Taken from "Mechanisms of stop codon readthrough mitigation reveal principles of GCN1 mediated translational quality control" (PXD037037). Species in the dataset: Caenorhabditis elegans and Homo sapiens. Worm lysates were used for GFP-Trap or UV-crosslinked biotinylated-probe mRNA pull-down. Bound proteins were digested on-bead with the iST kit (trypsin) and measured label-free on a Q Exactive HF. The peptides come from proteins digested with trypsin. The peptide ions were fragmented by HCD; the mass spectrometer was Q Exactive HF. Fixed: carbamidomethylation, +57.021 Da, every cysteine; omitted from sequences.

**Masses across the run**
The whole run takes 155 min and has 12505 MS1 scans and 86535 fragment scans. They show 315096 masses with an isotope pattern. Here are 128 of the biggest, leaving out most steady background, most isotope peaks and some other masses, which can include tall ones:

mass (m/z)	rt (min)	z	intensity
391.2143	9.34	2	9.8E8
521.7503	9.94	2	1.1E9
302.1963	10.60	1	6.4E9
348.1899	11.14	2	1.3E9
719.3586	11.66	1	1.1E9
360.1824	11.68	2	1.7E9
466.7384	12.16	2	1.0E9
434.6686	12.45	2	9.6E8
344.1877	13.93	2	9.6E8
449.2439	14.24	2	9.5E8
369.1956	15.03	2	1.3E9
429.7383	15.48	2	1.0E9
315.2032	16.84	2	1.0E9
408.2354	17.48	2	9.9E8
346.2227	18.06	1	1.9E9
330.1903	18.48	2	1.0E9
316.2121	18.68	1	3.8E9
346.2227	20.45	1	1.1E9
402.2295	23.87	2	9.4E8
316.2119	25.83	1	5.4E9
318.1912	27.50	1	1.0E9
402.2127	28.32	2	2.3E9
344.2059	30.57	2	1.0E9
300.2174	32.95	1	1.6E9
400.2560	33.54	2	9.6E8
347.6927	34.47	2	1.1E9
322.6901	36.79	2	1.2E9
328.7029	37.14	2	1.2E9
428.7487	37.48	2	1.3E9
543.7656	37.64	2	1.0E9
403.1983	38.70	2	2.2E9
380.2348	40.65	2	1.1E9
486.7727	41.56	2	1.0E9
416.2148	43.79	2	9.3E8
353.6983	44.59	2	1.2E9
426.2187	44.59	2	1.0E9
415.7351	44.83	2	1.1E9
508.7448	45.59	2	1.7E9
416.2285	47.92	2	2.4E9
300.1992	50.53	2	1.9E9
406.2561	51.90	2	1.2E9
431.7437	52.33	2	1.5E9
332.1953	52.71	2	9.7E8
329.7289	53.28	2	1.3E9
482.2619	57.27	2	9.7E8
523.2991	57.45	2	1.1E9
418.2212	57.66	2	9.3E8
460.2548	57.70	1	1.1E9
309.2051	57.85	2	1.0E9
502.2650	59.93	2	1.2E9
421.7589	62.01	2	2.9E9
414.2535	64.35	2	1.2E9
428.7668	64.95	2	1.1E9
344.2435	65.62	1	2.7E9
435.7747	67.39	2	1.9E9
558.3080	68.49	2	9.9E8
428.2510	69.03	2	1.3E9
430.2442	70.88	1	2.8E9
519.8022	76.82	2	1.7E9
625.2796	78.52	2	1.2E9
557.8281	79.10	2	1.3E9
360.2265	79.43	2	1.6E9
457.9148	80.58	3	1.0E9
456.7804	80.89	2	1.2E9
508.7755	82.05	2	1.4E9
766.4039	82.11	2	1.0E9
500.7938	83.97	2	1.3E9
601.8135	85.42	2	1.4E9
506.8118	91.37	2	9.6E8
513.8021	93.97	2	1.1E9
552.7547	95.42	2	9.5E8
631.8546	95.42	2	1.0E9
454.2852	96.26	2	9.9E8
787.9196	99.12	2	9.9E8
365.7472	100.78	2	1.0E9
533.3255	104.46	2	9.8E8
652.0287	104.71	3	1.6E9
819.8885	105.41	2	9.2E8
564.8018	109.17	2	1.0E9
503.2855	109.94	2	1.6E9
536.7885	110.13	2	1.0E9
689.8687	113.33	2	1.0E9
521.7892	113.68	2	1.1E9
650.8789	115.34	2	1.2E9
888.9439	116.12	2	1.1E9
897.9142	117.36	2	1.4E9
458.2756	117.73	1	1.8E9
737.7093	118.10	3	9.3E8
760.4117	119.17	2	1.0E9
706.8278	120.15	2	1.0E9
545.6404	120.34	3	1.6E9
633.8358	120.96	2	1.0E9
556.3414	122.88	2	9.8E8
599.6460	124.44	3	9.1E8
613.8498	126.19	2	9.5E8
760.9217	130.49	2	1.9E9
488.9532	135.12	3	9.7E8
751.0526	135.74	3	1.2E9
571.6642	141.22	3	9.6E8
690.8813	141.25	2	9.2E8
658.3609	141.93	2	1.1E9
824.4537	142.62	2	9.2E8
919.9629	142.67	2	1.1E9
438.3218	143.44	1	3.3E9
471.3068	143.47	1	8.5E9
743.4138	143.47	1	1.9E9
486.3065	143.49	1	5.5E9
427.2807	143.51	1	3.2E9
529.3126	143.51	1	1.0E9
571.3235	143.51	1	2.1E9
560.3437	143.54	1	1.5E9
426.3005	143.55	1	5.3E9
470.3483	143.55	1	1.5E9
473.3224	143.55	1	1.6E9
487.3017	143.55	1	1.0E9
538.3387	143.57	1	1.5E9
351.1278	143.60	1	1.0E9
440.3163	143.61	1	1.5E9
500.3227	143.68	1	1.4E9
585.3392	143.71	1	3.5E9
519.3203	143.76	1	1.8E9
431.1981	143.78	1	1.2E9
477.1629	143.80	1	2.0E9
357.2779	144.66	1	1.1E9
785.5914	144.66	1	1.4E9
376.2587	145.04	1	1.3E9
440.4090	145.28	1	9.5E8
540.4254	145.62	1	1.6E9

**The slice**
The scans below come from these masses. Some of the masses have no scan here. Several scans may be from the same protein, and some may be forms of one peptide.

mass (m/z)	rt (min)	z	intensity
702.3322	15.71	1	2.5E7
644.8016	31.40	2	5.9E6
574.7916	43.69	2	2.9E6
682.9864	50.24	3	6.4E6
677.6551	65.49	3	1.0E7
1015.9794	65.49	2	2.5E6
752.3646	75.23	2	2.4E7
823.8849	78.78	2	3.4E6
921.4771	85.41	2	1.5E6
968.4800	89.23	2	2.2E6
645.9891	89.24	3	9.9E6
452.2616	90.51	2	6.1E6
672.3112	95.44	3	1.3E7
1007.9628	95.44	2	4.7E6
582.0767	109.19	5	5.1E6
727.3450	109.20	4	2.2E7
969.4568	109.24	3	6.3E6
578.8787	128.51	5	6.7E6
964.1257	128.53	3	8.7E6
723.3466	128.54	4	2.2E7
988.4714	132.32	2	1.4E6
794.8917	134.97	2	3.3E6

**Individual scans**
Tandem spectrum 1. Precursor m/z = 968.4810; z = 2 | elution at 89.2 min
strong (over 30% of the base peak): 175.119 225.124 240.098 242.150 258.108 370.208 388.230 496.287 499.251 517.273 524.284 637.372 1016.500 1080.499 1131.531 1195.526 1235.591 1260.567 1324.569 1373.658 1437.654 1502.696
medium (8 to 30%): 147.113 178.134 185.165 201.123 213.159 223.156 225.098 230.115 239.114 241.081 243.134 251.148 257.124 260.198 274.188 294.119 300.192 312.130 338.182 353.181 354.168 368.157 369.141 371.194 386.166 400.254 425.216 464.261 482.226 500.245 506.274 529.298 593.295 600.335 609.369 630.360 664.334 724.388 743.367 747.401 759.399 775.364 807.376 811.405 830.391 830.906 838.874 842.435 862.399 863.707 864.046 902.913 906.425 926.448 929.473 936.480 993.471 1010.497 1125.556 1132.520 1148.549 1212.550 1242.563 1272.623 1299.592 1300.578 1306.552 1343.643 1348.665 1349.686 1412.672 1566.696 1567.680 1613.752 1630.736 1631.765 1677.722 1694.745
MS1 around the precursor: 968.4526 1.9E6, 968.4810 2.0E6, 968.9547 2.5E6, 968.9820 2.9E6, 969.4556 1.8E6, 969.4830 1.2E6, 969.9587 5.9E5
Match: LVSSHLSSDAQFAEGM(+15.99)LK - confident
Fragment assignments: 147.11 -> y1, 185.17 -> a2, 213.16 -> b2, 240.10 -> AEG-H2O internal, 258.11 -> AEG internal, 260.20 -> y2, 294.12 -> SSH-H2O internal, 300.19 -> b3, 312.13 -> SSH internal, 338.18 -> SHL internal, 400.25 -> y4-CH4SO, 425.22 -> SSHL internal, 464.26 -> y4, 496.29 -> a5, 499.25 -> b10²⁺, 506.27 -> b5-H2O, 524.28 -> b5, 529.30 -> y5-CH4SO, 593.30 -> y5, 600.34 -> y6-CH4SO, 609.37 -> a6, 637.37 -> b6, 664.33 -> y6, 724.39 -> b7, 743.37 -> y14-CH4SO²⁺, 747.40 -> y7-CH4SO, 775.36 -> y14²⁺, 811.41 -> y7, 838.87 -> b16²⁺, 862.40 -> y16²⁺, 926.45 -> b9, 936.48 -> precursor-CH4SO²⁺, 993.47 -> y9-NH3, 1010.50 -> y9, 1125.56 -> b11, 1195.53 -> y11-NH3, 1212.55 -> y11, 1235.59 -> y12-CH4SO, 1272.62 -> b12, 1299.59 -> y12, 1343.64 -> b13, 1348.67 -> y13-CH4SO, 1412.67 -> y13
Likely also present: IQQELEDSSM(+15.99)ELENVR [z=2] - 175.12 -> y1, 242.15 -> b2, 274.19 -> y2, 370.21 -> b3, 388.23 -> y3, 517.27 -> y4, 630.36 -> y5, 759.40 -> y6, 1080.50 -> y9, 1306.55 -> b11, 1324.57 -> y11, 1437.65 -> y12, 1566.70 -> y13, 1694.75 -> y14

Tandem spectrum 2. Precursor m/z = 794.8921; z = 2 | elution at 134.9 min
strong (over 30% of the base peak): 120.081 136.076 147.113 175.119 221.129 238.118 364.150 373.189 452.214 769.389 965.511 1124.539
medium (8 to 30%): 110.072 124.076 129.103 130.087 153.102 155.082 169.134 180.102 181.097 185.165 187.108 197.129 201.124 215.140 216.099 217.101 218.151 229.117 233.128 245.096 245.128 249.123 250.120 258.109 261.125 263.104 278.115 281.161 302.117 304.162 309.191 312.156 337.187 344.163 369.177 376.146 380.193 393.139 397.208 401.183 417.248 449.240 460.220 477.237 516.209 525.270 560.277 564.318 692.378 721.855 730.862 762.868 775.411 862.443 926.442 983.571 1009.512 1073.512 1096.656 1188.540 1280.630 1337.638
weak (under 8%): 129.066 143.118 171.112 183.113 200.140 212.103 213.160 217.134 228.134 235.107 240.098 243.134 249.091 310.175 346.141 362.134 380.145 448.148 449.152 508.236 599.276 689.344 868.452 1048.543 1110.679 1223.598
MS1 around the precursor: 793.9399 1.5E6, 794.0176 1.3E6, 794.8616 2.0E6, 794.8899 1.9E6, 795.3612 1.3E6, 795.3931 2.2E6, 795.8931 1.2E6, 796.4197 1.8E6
Match: TFDLM(+15.99)PVPFQSYK - confident
Fragment assignments: 120.08 -> imm. F, 129.10 -> y1-H2O, 130.09 -> y1-NH3, 136.08 -> imm. Y, 147.11 -> y1, 221.13 -> a2, 249.12 -> b2, 310.18 -> y2, 344.16 -> M(+15.99)PV internal, 346.14 -> b3-H2O, 364.15 -> b3, 373.19 -> PFQ internal, 397.21 -> y3, 449.24 -> a4, 460.22 -> PFQS internal, 477.24 -> b4, 508.24 -> y4-NH3, 525.27 -> y4, 769.39 -> y6, 868.45 -> y7, 965.51 -> y8, 1048.54 -> y9-CH4SO

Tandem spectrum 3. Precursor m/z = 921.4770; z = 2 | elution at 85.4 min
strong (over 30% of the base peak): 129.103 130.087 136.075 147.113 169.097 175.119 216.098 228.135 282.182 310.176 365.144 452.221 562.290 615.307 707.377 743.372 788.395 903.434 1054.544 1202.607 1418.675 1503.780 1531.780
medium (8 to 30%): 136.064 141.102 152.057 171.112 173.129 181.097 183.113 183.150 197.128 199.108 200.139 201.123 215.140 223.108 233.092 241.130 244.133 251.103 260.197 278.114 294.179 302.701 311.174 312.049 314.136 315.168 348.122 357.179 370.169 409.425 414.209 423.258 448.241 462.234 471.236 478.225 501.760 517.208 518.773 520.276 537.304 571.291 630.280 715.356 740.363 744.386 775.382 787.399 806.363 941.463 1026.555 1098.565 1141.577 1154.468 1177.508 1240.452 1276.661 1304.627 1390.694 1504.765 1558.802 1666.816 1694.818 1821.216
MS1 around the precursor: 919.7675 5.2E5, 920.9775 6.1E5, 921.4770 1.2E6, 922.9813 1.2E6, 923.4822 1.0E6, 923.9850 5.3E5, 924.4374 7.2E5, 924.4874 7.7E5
Match: TREVEQPTISYNLYK picked at isotope +1 - confident
Fragment assignments: 129.10 -> y1-H2O, 130.09 -> y1-NH3, 136.08 -> imm. Y, 147.11 -> y1, 241.13 -> b2-NH3, 310.18 -> y2, 365.14 -> SYN internal, 370.17 -> b3-NH3, 423.26 -> y3, 462.23 -> b8-H2O²⁺, 471.24 -> b8²⁺, 478.23 -> ISYN internal, 518.77 -> b9-H2O²⁺, 520.28 -> y4-NH3, 537.30 -> y4, 562.29 -> b10-H2O²⁺, 571.29 -> b10²⁺, 615.31 -> b5, 743.37 -> b6, 787.40 -> y6, 941.46 -> b8, 1026.56 -> a9, 1054.54 -> b9, 1098.57 -> y9, 1141.58 -> b10, 1304.63 -> b11, 1390.69 -> a12, 1418.68 -> b12, 1503.78 -> a13, 1531.78 -> b13, 1694.82 -> b14

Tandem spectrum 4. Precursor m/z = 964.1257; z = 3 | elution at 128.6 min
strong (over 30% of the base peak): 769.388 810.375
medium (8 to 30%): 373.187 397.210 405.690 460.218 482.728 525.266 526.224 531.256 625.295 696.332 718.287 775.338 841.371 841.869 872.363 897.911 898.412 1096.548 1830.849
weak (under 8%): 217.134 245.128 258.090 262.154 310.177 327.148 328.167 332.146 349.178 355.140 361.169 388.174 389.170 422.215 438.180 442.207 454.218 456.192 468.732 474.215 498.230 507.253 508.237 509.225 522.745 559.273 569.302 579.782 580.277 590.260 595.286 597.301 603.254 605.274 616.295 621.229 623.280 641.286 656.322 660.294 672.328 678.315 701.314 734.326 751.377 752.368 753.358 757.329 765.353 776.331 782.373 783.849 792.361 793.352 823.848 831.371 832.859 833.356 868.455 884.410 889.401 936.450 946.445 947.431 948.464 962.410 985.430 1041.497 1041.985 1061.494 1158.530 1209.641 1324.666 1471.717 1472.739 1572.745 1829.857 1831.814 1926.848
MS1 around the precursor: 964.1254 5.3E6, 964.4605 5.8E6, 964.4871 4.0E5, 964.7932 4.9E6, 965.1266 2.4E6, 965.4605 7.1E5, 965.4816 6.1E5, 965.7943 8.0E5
Against scan 2, this peptide measures about 1301.59 Da heavier. The peaks in common include scan 2's y2, y3, y4, y6 and y7.
Match: GHGHHVANPGPPCTFDLMPVPFQSYK - confident
Fragment assignments: 217.13 -> PF-CO internal, 245.13 -> PF internal, 258.09 -> PC internal, 310.18 -> y2, 328.17 -> MPV internal, 332.15 -> HGH internal, 373.19 -> PFQ internal, 389.17 -> b4, 397.21 -> y3, 405.69 -> b8²⁺, 422.22 -> HVAN internal, 454.22 -> b9²⁺, 456.19 -> PPCT internal, 460.22 -> PFQS internal, 474.22 -> b10-NH3²⁺, 482.73 -> b10²⁺, 498.23 -> a5, 507.25 -> y4-H2O, 508.24 -> y4-NH3, 522.75 -> b11-NH3²⁺, 525.27 -> y4, 526.22 -> b5, 531.26 -> b11²⁺, 579.78 -> b12²⁺, 597.30 -> a6, 621.23 -> PCTFD internal, 623.28 -> PFQSY internal, 625.30 -> b6, 672.33 -> y5, 678.32 -> b7-H2O, 696.33 -> b7, 701.31 -> b14-H2O²⁺, 718.29 -> PPCTFD internal, 751.38 -> y6-H2O, 752.37 -> y6-NH3, 769.39 -> y6, 775.34 -> b15-NH3²⁺, 783.85 -> b15²⁺, 792.36 -> b8-H2O, 793.35 -> b8-NH3, 810.38 -> b8, 832.86 -> b16-NH3²⁺, 833.36 -> b16-NH3²⁺+i, 841.37 -> b16²⁺, 841.87 -> b16²⁺+i, 868.46 -> y7, 897.91 -> b17²⁺, 898.41 -> b17²⁺+i, 946.45 -> b10-H2O, 947.43 -> b10-NH3, 1061.49 -> b11, 1096.55 -> y9, 1209.64 -> y10, 1324.67 -> y11, 1471.72 -> y12, 1829.86 -> y15, 1830.85 -> y15+i

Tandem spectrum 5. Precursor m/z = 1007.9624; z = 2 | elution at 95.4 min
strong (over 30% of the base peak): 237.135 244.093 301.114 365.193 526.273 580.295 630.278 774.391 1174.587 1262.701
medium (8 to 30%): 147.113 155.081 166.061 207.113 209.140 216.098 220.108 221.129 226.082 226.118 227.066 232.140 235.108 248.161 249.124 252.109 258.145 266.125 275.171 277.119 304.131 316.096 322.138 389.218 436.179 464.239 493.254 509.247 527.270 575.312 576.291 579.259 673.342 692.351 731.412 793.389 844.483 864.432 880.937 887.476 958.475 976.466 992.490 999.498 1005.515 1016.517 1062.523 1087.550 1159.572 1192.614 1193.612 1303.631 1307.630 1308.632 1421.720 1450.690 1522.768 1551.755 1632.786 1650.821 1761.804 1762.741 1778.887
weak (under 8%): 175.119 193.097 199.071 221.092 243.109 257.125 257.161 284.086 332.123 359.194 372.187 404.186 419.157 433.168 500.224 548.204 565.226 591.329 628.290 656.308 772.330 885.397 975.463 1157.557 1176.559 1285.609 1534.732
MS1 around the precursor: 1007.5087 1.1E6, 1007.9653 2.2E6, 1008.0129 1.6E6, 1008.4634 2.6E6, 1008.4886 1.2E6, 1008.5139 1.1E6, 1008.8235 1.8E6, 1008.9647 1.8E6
Match: NEGYTFESAEITFHNQK - confident
Fragment assignments: 147.11 -> y1, 216.10 -> a2, 226.08 -> b2-H2O, 227.07 -> b2-NH3, 244.09 -> b2, 257.16 -> y2-H2O, 258.15 -> y2-NH3, 275.17 -> y2, 284.09 -> b3-NH3, 301.11 -> b3, 304.13 -> GYT-H2O internal, 322.14 -> GYT internal, 372.19 -> y3-NH3, 389.22 -> y3, 500.22 -> TFHN internal, 509.25 -> y4-NH3, 526.27 -> y4, 548.20 -> b5-NH3, 565.23 -> b5, 673.34 -> y5, 774.39 -> y6, 887.48 -> y7, 999.50 -> y8-NH3, 1016.52 -> y8, 1087.55 -> y9, 1157.56 -> y10-NH3, 1174.59 -> y10, 1285.61 -> y11-H2O, 1303.63 -> y11, 1450.69 -> y12, 1534.73 -> y13-NH3, 1551.76 -> y13
Likely also present: VHQQTIDSIQATLDSETK [z=2] - 237.14 -> b2, 248.16 -> y2, 365.19 -> b3, 493.25 -> b4, 579.26 -> y5, 692.35 -> y6, 864.43 -> y8, 992.49 -> y9, 1192.61 -> y11, 1307.63 -> y12

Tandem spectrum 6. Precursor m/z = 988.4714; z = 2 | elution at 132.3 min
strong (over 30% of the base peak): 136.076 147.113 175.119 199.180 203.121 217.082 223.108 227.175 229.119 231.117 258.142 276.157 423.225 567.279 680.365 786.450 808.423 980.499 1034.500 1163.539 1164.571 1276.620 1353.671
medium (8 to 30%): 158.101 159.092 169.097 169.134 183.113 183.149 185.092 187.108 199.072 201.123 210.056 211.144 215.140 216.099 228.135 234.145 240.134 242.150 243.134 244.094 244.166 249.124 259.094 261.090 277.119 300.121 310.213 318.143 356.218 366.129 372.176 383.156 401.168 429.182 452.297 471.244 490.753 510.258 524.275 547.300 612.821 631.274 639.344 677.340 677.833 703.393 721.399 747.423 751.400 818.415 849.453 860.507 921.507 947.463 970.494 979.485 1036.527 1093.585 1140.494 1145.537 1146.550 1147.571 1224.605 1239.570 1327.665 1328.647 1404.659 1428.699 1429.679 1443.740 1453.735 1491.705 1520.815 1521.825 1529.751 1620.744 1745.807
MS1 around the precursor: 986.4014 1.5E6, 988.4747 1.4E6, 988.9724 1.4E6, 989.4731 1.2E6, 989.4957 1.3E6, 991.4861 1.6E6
Match: MVSETTYQDLGALGSFEK - confident
Fragment assignments: 136.08 -> imm. Y, 147.11 -> y1, 203.12 -> a2, 231.12 -> b2, 242.15 -> LGA internal, 258.14 -> y2-H2O, 276.16 -> y2, 423.23 -> y3, 429.18 -> b4-H2O, 510.26 -> y4, 567.28 -> y5, 631.27 -> b6-H2O, 680.37 -> y6, 751.40 -> y7, 808.42 -> y8, 921.51 -> y9, 1036.53 -> y10, 1147.57 -> y11-NH3, 1327.67 -> y12, 1428.70 -> y13, 1529.75 -> y14, 1745.81 -> y16

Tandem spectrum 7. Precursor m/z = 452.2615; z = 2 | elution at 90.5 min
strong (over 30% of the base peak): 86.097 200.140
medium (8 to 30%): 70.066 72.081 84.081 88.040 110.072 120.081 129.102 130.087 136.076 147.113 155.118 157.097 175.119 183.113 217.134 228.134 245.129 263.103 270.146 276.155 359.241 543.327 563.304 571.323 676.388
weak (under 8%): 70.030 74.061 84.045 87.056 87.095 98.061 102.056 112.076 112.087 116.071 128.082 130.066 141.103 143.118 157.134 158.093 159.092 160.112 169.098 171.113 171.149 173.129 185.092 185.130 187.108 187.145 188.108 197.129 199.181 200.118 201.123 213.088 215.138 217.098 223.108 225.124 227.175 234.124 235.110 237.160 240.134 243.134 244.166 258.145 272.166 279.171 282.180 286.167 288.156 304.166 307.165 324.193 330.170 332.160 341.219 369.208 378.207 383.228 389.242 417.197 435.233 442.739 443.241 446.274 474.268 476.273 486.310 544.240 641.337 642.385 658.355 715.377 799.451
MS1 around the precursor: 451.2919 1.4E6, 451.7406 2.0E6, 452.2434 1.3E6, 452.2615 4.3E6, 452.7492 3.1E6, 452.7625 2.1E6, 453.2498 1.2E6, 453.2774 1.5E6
Match: NLLSSLEK - confident
Fragment assignments: 84.05 -> imm. E-H2O, 84.08 -> imm. K-NH3, 86.10 -> imm. L/I, 87.06 -> a1, 102.06 -> imm. E, 129.10 -> y1-H2O, 130.09 -> y1-NH3, 147.11 -> y1, 200.14 -> a2, 228.13 -> b2, 258.15 -> y2-H2O, 270.15 -> LSS-H2O internal, 276.16 -> y2, 288.16 -> LSS internal, 324.19 -> b3-NH3, 330.17 -> SLE internal, 341.22 -> b3, 389.24 -> y3, 417.20 -> SSLE internal, 476.27 -> y4, 563.30 -> y5, 676.39 -> y6

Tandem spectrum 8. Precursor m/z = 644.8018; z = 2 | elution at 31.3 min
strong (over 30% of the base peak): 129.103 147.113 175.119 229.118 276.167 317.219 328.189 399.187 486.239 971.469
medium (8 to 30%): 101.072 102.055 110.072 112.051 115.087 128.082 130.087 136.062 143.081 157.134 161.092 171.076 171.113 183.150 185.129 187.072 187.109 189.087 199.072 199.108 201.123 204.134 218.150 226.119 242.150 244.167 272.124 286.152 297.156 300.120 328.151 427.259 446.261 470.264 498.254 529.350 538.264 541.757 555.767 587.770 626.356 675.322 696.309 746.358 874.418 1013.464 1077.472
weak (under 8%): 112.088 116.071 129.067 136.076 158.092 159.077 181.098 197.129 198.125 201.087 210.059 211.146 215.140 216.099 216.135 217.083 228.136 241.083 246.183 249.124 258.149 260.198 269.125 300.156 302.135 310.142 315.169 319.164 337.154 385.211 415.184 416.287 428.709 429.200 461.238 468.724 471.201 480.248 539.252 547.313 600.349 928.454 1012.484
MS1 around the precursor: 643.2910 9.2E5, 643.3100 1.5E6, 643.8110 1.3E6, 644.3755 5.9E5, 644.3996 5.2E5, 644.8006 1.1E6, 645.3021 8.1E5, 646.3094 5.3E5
Match: TSEPQAHFDTR - confident
Fragment assignments: 101.07 -> imm. Q, 102.06 -> imm. E, 110.07 -> imm. H, 112.09 -> imm. R-NH3, 158.09 -> y1-NH3, 161.09 -> a2, 171.08 -> b2-H2O, 175.12 -> y1, 189.09 -> b2, 276.17 -> y2, 297.16 -> PQA internal, 300.12 -> b3-H2O, 415.18 -> b4, 428.71 -> y7-H2O²⁺, 429.20 -> y7-NH3²⁺, 471.20 -> AHFD internal, 486.24 -> y8²⁺, 538.26 -> y4, 541.76 -> y9-H2O²⁺, 675.32 -> y5, 696.31 -> PQAHFD internal, 746.36 -> y6, 874.42 -> y7, 971.47 -> y8

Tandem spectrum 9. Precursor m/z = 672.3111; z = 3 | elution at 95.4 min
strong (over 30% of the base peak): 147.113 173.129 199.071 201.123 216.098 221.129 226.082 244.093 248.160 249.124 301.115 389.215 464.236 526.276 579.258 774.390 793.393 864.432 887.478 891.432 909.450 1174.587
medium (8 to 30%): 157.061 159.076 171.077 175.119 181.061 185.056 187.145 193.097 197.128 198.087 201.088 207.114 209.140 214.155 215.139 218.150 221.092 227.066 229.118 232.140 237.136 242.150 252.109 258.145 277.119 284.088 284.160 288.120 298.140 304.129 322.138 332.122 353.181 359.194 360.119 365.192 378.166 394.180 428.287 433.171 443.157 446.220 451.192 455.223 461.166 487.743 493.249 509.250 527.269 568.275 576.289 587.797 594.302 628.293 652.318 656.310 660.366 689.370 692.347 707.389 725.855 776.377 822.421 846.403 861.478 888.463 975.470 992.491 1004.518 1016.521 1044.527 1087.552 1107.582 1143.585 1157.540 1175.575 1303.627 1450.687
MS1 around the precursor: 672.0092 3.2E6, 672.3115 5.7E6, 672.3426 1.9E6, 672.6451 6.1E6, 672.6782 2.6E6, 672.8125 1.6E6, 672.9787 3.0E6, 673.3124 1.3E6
Same neutral mass as scan 5, at another charge and at about the same time. Shared peaks include scan 5's y4, y6, y7, y8, y9, y10, y11 and y12.
Match: NEGYTFESAEITFHNQK - confident
Fragment assignments: 147.11 -> y1, 216.10 -> a2, 226.08 -> b2-H2O, 227.07 -> b2-NH3, 244.09 -> b2, 258.15 -> y2-NH3, 284.09 -> b3-NH3, 288.12 -> ESA internal, 301.12 -> b3, 304.13 -> GYT-H2O internal, 322.14 -> GYT internal, 378.17 -> TFE internal, 389.22 -> y3, 509.25 -> y4-NH3, 526.28 -> y4, 587.80 -> y10²⁺, 652.32 -> y11²⁺, 656.31 -> y5-NH3, 725.86 -> y12²⁺, 774.39 -> y6, 776.38 -> y13²⁺, 887.48 -> y7, 1016.52 -> y8, 1087.55 -> y9, 1174.59 -> y10, 1303.63 -> y11, 1450.69 -> y12
Likely also present: VHQQTIDSIQATLDSETK [z=3] - 237.14 -> b2, 248.16 -> y2, 365.19 -> b3, 464.24 -> y4, 493.25 -> b4, 594.30 -> b5, 692.35 -> y6, 707.39 -> b6, 793.39 -> y7, 864.43 -> y8, 992.49 -> y9

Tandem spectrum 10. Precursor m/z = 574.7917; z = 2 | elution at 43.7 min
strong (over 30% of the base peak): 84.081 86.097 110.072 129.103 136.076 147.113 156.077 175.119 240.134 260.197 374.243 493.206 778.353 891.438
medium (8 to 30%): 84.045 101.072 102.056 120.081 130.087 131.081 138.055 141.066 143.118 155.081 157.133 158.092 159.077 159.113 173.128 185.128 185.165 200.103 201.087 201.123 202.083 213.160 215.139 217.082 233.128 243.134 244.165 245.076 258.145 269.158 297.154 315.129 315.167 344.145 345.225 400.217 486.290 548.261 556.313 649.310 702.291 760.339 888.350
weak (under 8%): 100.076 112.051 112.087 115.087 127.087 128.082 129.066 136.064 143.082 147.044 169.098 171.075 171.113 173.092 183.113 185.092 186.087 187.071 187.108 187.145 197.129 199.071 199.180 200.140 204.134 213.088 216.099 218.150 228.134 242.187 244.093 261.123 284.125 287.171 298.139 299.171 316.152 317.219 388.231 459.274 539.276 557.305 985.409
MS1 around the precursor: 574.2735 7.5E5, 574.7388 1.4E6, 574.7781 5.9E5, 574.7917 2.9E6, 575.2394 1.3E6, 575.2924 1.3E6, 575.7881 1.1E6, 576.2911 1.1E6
Match: ASVIETCAAAR - confident
Fragment assignments: 84.05 -> imm. E-H2O, 86.10 -> imm. L/I, 102.06 -> imm. E, 112.09 -> imm. R-NH3, 131.08 -> a2, 141.07 -> b2-H2O, 158.09 -> y1-NH3, 159.08 -> b2, 175.12 -> y1, 240.13 -> b3-H2O, 258.15 -> b3, 316.15 -> y6-H2O²⁺, 388.23 -> y4, 539.28 -> y10²⁺, 548.26 -> y5, 649.31 -> y6, 760.34 -> y7-H2O, 778.35 -> y7, 891.44 -> y8

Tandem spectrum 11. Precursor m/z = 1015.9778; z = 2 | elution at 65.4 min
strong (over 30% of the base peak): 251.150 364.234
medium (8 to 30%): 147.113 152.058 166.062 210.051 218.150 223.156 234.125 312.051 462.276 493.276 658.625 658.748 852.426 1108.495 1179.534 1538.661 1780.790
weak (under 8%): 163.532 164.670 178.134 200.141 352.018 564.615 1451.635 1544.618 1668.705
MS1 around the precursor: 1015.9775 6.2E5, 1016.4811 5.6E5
Match: LHIESSNAANENSSDMLAK - confident
Fragment assignments: 147.11 -> y1, 200.14 -> y2-H2O, 218.15 -> y2, 223.16 -> a2, 251.15 -> b2, 364.23 -> b3, 462.28 -> y4, 493.28 -> b4, 852.43 -> b8, 1108.50 -> y10, 1179.53 -> y11, 1451.64 -> y14, 1538.66 -> y15, 1780.79 -> y17

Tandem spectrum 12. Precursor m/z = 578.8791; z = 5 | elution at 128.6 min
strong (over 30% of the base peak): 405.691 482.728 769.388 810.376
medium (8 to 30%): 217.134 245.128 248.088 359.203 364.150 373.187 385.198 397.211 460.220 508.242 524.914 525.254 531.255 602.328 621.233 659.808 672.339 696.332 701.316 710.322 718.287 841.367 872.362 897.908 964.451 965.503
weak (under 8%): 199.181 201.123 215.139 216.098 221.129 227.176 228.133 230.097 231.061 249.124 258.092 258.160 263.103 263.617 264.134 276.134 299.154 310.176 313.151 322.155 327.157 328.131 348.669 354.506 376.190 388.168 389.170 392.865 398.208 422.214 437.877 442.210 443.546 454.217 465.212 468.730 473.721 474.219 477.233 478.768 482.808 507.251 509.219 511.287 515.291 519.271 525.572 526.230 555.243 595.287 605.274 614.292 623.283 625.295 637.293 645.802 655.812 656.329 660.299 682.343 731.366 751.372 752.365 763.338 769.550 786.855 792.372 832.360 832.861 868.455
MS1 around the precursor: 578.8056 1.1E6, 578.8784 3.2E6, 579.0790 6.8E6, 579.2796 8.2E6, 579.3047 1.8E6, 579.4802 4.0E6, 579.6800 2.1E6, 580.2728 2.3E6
Same neutral mass as scan 4, at another charge and at about the same time. Shared peaks include that scan's b11²⁺, b16²⁺, b17²⁺, y2, y3, y5, y6 and y7.
Match: GHGHHVANPGPPCTFDLMPVPFQSYK - confident
Fragment assignments: 216.10 -> QS internal, 217.13 -> PF-CO internal, 221.13 -> TF-CO internal, 230.10 -> PC-CO internal, 245.13 -> PF internal, 249.12 -> TF internal, 258.09 -> PC internal, 263.10 -> FD internal, 263.62 -> b5²⁺, 276.13 -> FQ internal, 310.18 -> y2, 313.15 -> b6²⁺, 322.16 -> b10³⁺, 348.67 -> b7²⁺, 354.51 -> b11³⁺, 364.15 -> TFD internal, 373.19 -> PFQ internal, 376.19 -> y6-H2O²⁺, 385.20 -> y6²⁺, 389.17 -> b4, 397.21 -> y3, 405.69 -> b8²⁺, 422.21 -> HVAN internal, 454.22 -> b9²⁺, 460.22 -> PFQS internal, 473.72 -> b10-H2O²⁺, 474.22 -> b10-NH3²⁺, 477.23 -> TFDL internal, 482.73 -> b10²⁺, 507.25 -> y4-H2O, 508.24 -> y4-NH3, 509.22 -> PGPPC internal, 526.23 -> b5, 531.26 -> b11²⁺, 621.23 -> PCTFD internal, 623.28 -> PFQSY internal, 625.30 -> b6, 672.34 -> y5, 696.33 -> b7, 701.32 -> b14-H2O²⁺, 710.32 -> b14²⁺, 718.29 -> PPCTFD internal, 751.37 -> y6-H2O, 752.37 -> y6-NH3, 769.39 -> y6, 792.37 -> b8-H2O, 810.38 -> b8, 832.36 -> b16-H2O²⁺, 832.86 -> b16-NH3²⁺, 841.37 -> b16²⁺, 868.46 -> y7, 897.91 -> b17²⁺, 964.45 -> b10, 965.50 -> y8

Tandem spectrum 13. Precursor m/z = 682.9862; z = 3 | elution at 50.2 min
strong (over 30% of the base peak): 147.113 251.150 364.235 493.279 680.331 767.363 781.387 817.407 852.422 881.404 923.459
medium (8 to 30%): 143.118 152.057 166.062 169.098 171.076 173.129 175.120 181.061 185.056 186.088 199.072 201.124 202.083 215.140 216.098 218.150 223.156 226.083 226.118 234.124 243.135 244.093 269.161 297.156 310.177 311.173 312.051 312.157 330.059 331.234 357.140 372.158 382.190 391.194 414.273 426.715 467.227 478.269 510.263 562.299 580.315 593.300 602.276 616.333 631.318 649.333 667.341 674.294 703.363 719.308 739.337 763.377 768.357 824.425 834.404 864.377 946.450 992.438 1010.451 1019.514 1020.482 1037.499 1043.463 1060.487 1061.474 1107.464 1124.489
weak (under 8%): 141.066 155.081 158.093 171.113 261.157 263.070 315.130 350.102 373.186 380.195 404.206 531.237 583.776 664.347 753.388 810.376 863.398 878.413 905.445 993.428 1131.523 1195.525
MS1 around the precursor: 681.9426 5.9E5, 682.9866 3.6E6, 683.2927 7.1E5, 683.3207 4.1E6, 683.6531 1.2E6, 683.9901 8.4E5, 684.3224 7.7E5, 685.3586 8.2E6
Against scan 11, this peptide measures about 16.00 Da heavier. Recurring here: that scan's b2, b3, b4, b8, y1 and y2. Moved by the same mass: that scan's y4 to 478.27, y10 to 1124.49, y11 to 1195.53.
Match: LHIESSNAANENSSDM(+15.99)LAK - confident
Fragment assignments: 147.11 -> y1, 158.09 -> NA-CO internal, 186.09 -> NA internal, 201.12 -> y2-NH3, 202.08 -> SN internal, 215.14 -> IE-CO internal, 216.10 -> NE-CO internal, 218.15 -> y2, 223.16 -> a2, 226.08 -> NE-H2O internal, 243.14 -> IE internal, 244.09 -> NE internal, 251.15 -> b2, 263.07 -> DM(+15.99) internal, 297.16 -> y5²⁺, 315.13 -> ANE internal, 331.23 -> y3, 350.10 -> SDM(+15.99) internal, 364.24 -> b3, 380.20 -> HIE internal, 382.19 -> b7-H2O²⁺, 391.19 -> b7²⁺, 414.27 -> y4-CH4SO, 426.72 -> b8²⁺, 467.23 -> HIES internal, 478.27 -> y4, 493.28 -> b4, 562.30 -> b5-H2O, 580.32 -> b5, 583.78 -> b11²⁺, 593.30 -> y5, 616.33 -> y6-CH4SO, 649.33 -> b6-H2O, 667.34 -> b6, 680.33 -> y6, 703.36 -> y7-CH4SO, 719.31 -> b14-NH3²⁺, 753.39 -> a7, 763.38 -> b7-H2O, 767.36 -> y7, 781.39 -> b7, 817.41 -> y8-CH4SO, 824.43 -> a8, 834.40 -> b8-H2O, 852.42 -> b8, 863.40 -> y8-H2O, 864.38 -> y8-NH3, 881.40 -> y8, 905.45 -> b9-H2O, 923.46 -> b9, 946.45 -> y9-CH4SO, 992.44 -> y9-H2O, 993.43 -> y9-NH3, 1010.45 -> y9, 1020.48 -> b10-NH3, 1037.50 -> b10, 1060.49 -> y10-CH4SO, 1107.46 -> y10-NH3, 1124.49 -> y10, 1131.52 -> y11-CH4SO, 1195.53 -> y11

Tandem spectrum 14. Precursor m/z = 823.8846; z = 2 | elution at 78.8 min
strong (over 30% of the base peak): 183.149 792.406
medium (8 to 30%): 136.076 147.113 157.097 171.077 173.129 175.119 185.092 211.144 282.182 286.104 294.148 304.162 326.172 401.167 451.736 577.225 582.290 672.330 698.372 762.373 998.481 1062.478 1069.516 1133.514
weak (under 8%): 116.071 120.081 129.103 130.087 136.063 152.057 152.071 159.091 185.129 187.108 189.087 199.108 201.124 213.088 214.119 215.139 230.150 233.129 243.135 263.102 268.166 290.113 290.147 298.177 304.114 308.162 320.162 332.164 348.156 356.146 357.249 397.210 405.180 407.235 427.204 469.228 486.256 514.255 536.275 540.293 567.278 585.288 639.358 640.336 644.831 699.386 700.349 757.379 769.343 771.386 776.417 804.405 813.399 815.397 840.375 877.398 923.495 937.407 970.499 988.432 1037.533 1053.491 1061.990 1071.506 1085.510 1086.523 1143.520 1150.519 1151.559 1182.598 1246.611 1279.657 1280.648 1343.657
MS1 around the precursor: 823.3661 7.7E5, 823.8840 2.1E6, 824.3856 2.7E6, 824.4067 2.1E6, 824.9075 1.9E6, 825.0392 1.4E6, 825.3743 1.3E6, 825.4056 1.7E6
Match: STDPLAGQDPEELM(+15.99)K - confident
Fragment assignments: 129.10 -> y1-H2O, 130.09 -> y1-NH3, 147.11 -> y1, 171.08 -> b2-H2O, 189.09 -> b2, 230.15 -> y2-CH4SO, 282.18 -> PLA internal, 286.10 -> b3-H2O, 294.15 -> y2, 304.11 -> b3, 326.17 -> DPL internal, 356.15 -> PEE internal, 397.21 -> DPLA internal, 401.17 -> b4, 407.24 -> y3, 469.23 -> PEEL internal, 486.26 -> a5, 514.26 -> b5, 536.28 -> y4, 567.28 -> b6-H2O, 582.29 -> PLAGQD internal, 585.29 -> b6, 672.33 -> y12²⁺, 698.37 -> y6-CH4SO, 762.37 -> y6, 813.40 -> y7-CH4SO, 877.40 -> y7, 988.43 -> y8-NH3, 998.48 -> y9-CH4SO, 1062.48 -> y9, 1069.52 -> y10-CH4SO, 1133.51 -> y10, 1182.60 -> y11-CH4SO, 1279.66 -> y12-CH4SO, 1343.66 -> y12

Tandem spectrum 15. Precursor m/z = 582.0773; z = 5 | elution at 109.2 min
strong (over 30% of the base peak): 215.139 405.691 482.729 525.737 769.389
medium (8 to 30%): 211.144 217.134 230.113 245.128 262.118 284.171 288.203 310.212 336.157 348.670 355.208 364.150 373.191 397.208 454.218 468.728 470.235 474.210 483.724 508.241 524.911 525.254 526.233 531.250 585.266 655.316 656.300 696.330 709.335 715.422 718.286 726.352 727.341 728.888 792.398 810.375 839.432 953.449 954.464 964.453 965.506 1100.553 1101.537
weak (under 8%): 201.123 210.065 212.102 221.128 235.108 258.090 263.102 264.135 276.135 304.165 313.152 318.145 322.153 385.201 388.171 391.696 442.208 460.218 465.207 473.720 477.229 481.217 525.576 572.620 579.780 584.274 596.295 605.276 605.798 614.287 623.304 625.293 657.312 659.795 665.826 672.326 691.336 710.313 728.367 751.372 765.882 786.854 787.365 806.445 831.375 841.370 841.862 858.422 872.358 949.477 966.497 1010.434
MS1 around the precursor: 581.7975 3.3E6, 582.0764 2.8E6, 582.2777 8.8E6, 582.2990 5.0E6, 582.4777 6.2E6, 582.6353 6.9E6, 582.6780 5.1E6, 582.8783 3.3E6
Against scan 12, the neutral mass is about 15.99 Da heavier. The peaks in common include scan 12's b11²⁺, b14²⁺, b16²⁺, y3, y5, y6, y6²⁺ and y8.
Match: GHGHHVANPGPPCTFDLM(+15.99)PVPFQSYK - confident
Fragment assignments: 212.10 -> NP internal, 217.13 -> PF-CO internal, 235.11 -> FD-CO internal, 245.13 -> PF internal, 258.09 -> PC internal, 263.10 -> FD internal, 276.14 -> FQ internal, 313.15 -> b6²⁺, 322.15 -> b10³⁺, 348.67 -> b7²⁺, 364.15 -> TFD internal, 385.20 -> y6²⁺, 397.21 -> y3, 405.69 -> b8²⁺, 454.22 -> b9²⁺, 460.22 -> PFQS internal, 473.72 -> b10-H2O²⁺, 474.21 -> b10-NH3²⁺, 482.73 -> b10²⁺, 508.24 -> y4-NH3, 526.23 -> b5, 531.25 -> b11²⁺, 579.78 -> b12²⁺, 625.29 -> b6, 655.32 -> y5-NH3, 659.80 -> b13²⁺, 672.33 -> y5, 696.33 -> b7, 710.31 -> b14²⁺, 718.29 -> PPCTFD internal, 727.34 -> precursor⁴⁺, 751.37 -> y6-H2O, 769.39 -> y6, 810.38 -> b8, 841.37 -> b16²⁺, 964.45 -> b10, 965.51 -> y8

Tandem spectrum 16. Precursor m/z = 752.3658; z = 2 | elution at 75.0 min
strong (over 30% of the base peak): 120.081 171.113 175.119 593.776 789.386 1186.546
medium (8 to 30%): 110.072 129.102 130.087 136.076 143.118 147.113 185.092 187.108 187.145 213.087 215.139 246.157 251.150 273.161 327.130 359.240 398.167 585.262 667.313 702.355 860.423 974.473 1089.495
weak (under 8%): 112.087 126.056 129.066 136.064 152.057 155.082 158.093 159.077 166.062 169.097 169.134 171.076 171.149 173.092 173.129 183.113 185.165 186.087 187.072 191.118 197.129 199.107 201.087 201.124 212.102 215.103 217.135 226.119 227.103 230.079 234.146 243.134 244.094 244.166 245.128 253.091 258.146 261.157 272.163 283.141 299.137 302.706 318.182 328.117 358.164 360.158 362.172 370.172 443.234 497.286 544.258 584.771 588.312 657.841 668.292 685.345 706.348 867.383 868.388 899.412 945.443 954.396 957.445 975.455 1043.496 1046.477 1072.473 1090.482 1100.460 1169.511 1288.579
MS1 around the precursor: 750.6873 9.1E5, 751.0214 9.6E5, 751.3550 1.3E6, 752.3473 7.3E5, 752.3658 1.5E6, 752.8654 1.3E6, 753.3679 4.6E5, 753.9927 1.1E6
Match: VAFPDNASNNDLAR - confident
Fragment assignments: 112.09 -> imm. R-NH3, 120.08 -> imm. F, 143.12 -> a2, 158.09 -> y1-NH3, 159.08 -> AS internal, 171.11 -> b2, 175.12 -> y1, 185.09 -> PD-CO internal, 186.09 -> NA internal, 213.09 -> PD internal, 217.14 -> FP-CO internal, 230.08 -> DN internal, 245.13 -> FP internal, 246.16 -> y2, 318.18 -> b3, 327.13 -> PDN internal, 359.24 -> y3, 360.16 -> FPD internal, 398.17 -> PDNA internal, 584.77 -> y11-H2O²⁺, 585.26 -> y11-NH3²⁺, 588.31 -> y5, 593.78 -> y11²⁺, 667.31 -> y12²⁺, 702.36 -> y6, 789.39 -> y7, 860.42 -> y8, 957.45 -> y9-NH3, 974.47 -> y9, 1072.47 -> y10-NH3, 1089.50 -> y10, 1169.51 -> y11-NH3, 1186.55 -> y11

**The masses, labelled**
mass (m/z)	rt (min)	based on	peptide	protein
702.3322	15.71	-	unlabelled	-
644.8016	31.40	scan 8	TSEPQAHFDTR	rpn-3
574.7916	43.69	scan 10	ASVIETCAAAR	IBR domain-containing protein (Q9GUC8)
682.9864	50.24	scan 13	LHIESSNAANENSSDM(+15.99)LAK	hda-1
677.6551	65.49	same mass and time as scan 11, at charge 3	LHIESSNAANENSSDMLAK	hda-1
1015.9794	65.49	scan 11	LHIESSNAANENSSDMLAK	hda-1
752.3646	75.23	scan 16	VAFPDNASNNDLAR	rpn-3
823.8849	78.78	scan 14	STDPLAGQDPEELM(+15.99)K	Methyltransferase domain-containing protein (Q4W5T6)
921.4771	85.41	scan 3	TREVEQPTISYNLYK picked at isotope +1	IBR domain-containing protein (Q9GUC8)
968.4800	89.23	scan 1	LVSSHLSSDAQFAEGM(+15.99)LK	rpn-3
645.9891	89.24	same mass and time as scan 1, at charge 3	LVSSHLSSDAQFAEGM(+15.99)LK	rpn-3
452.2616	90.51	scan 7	NLLSSLEK	IBR domain-containing protein (Q9GUC8)
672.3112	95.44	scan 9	NEGYTFESAEITFHNQK	IBR domain-containing protein (Q9GUC8)
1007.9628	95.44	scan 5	NEGYTFESAEITFHNQK	IBR domain-containing protein (Q9GUC8)
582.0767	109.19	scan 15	GHGHHVANPGPPCTFDLM(+15.99)PVPFQSYK	Deltamethrin resistance protein prag01 domain-containing protein (O01917)
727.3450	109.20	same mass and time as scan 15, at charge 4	GHGHHVANPGPPCTFDLM(+15.99)PVPFQSYK	Deltamethrin resistance protein prag01 domain-containing protein (O01917)
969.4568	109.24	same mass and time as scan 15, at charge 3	GHGHHVANPGPPCTFDLM(+15.99)PVPFQSYK	Deltamethrin resistance protein prag01 domain-containing protein (O01917)
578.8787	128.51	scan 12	GHGHHVANPGPPCTFDLMPVPFQSYK	Deltamethrin resistance protein prag01 domain-containing protein (O01917)
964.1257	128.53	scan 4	GHGHHVANPGPPCTFDLMPVPFQSYK	Deltamethrin resistance protein prag01 domain-containing protein (O01917)
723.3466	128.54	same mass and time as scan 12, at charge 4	GHGHHVANPGPPCTFDLMPVPFQSYK	Deltamethrin resistance protein prag01 domain-containing protein (O01917)
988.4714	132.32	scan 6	MVSETTYQDLGALGSFEK	IBR domain-containing protein (Q9GUC8)
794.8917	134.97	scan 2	TFDLM(+15.99)PVPFQSYK	Deltamethrin resistance protein prag01 domain-containing protein (O01917)

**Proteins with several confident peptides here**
- Scans 1, 8 and 16: 3 peptides of 26S proteasome non-ATPase regulatory subunit 3 (rpn-3, Q04908). These scans cover residues 76-93, 242-255 and 441-451 of its 504 residues.
- Scans 2, 4, 12 and 15: 2 peptides of Deltamethrin resistance protein prag01 domain-containing protein (CELE_F23H11.5, O01917). These scans cover residues 21-46 of its 96 residues.
- Scans 3, 5, 6, 7, 9 and 10: 5 peptides of IBR domain-containing protein (CELE_F14F9.4, Q9GUC8). These scans cover residues 216-230, 342-358, 618-635, 796-806 and 877-884 of its 918 residues.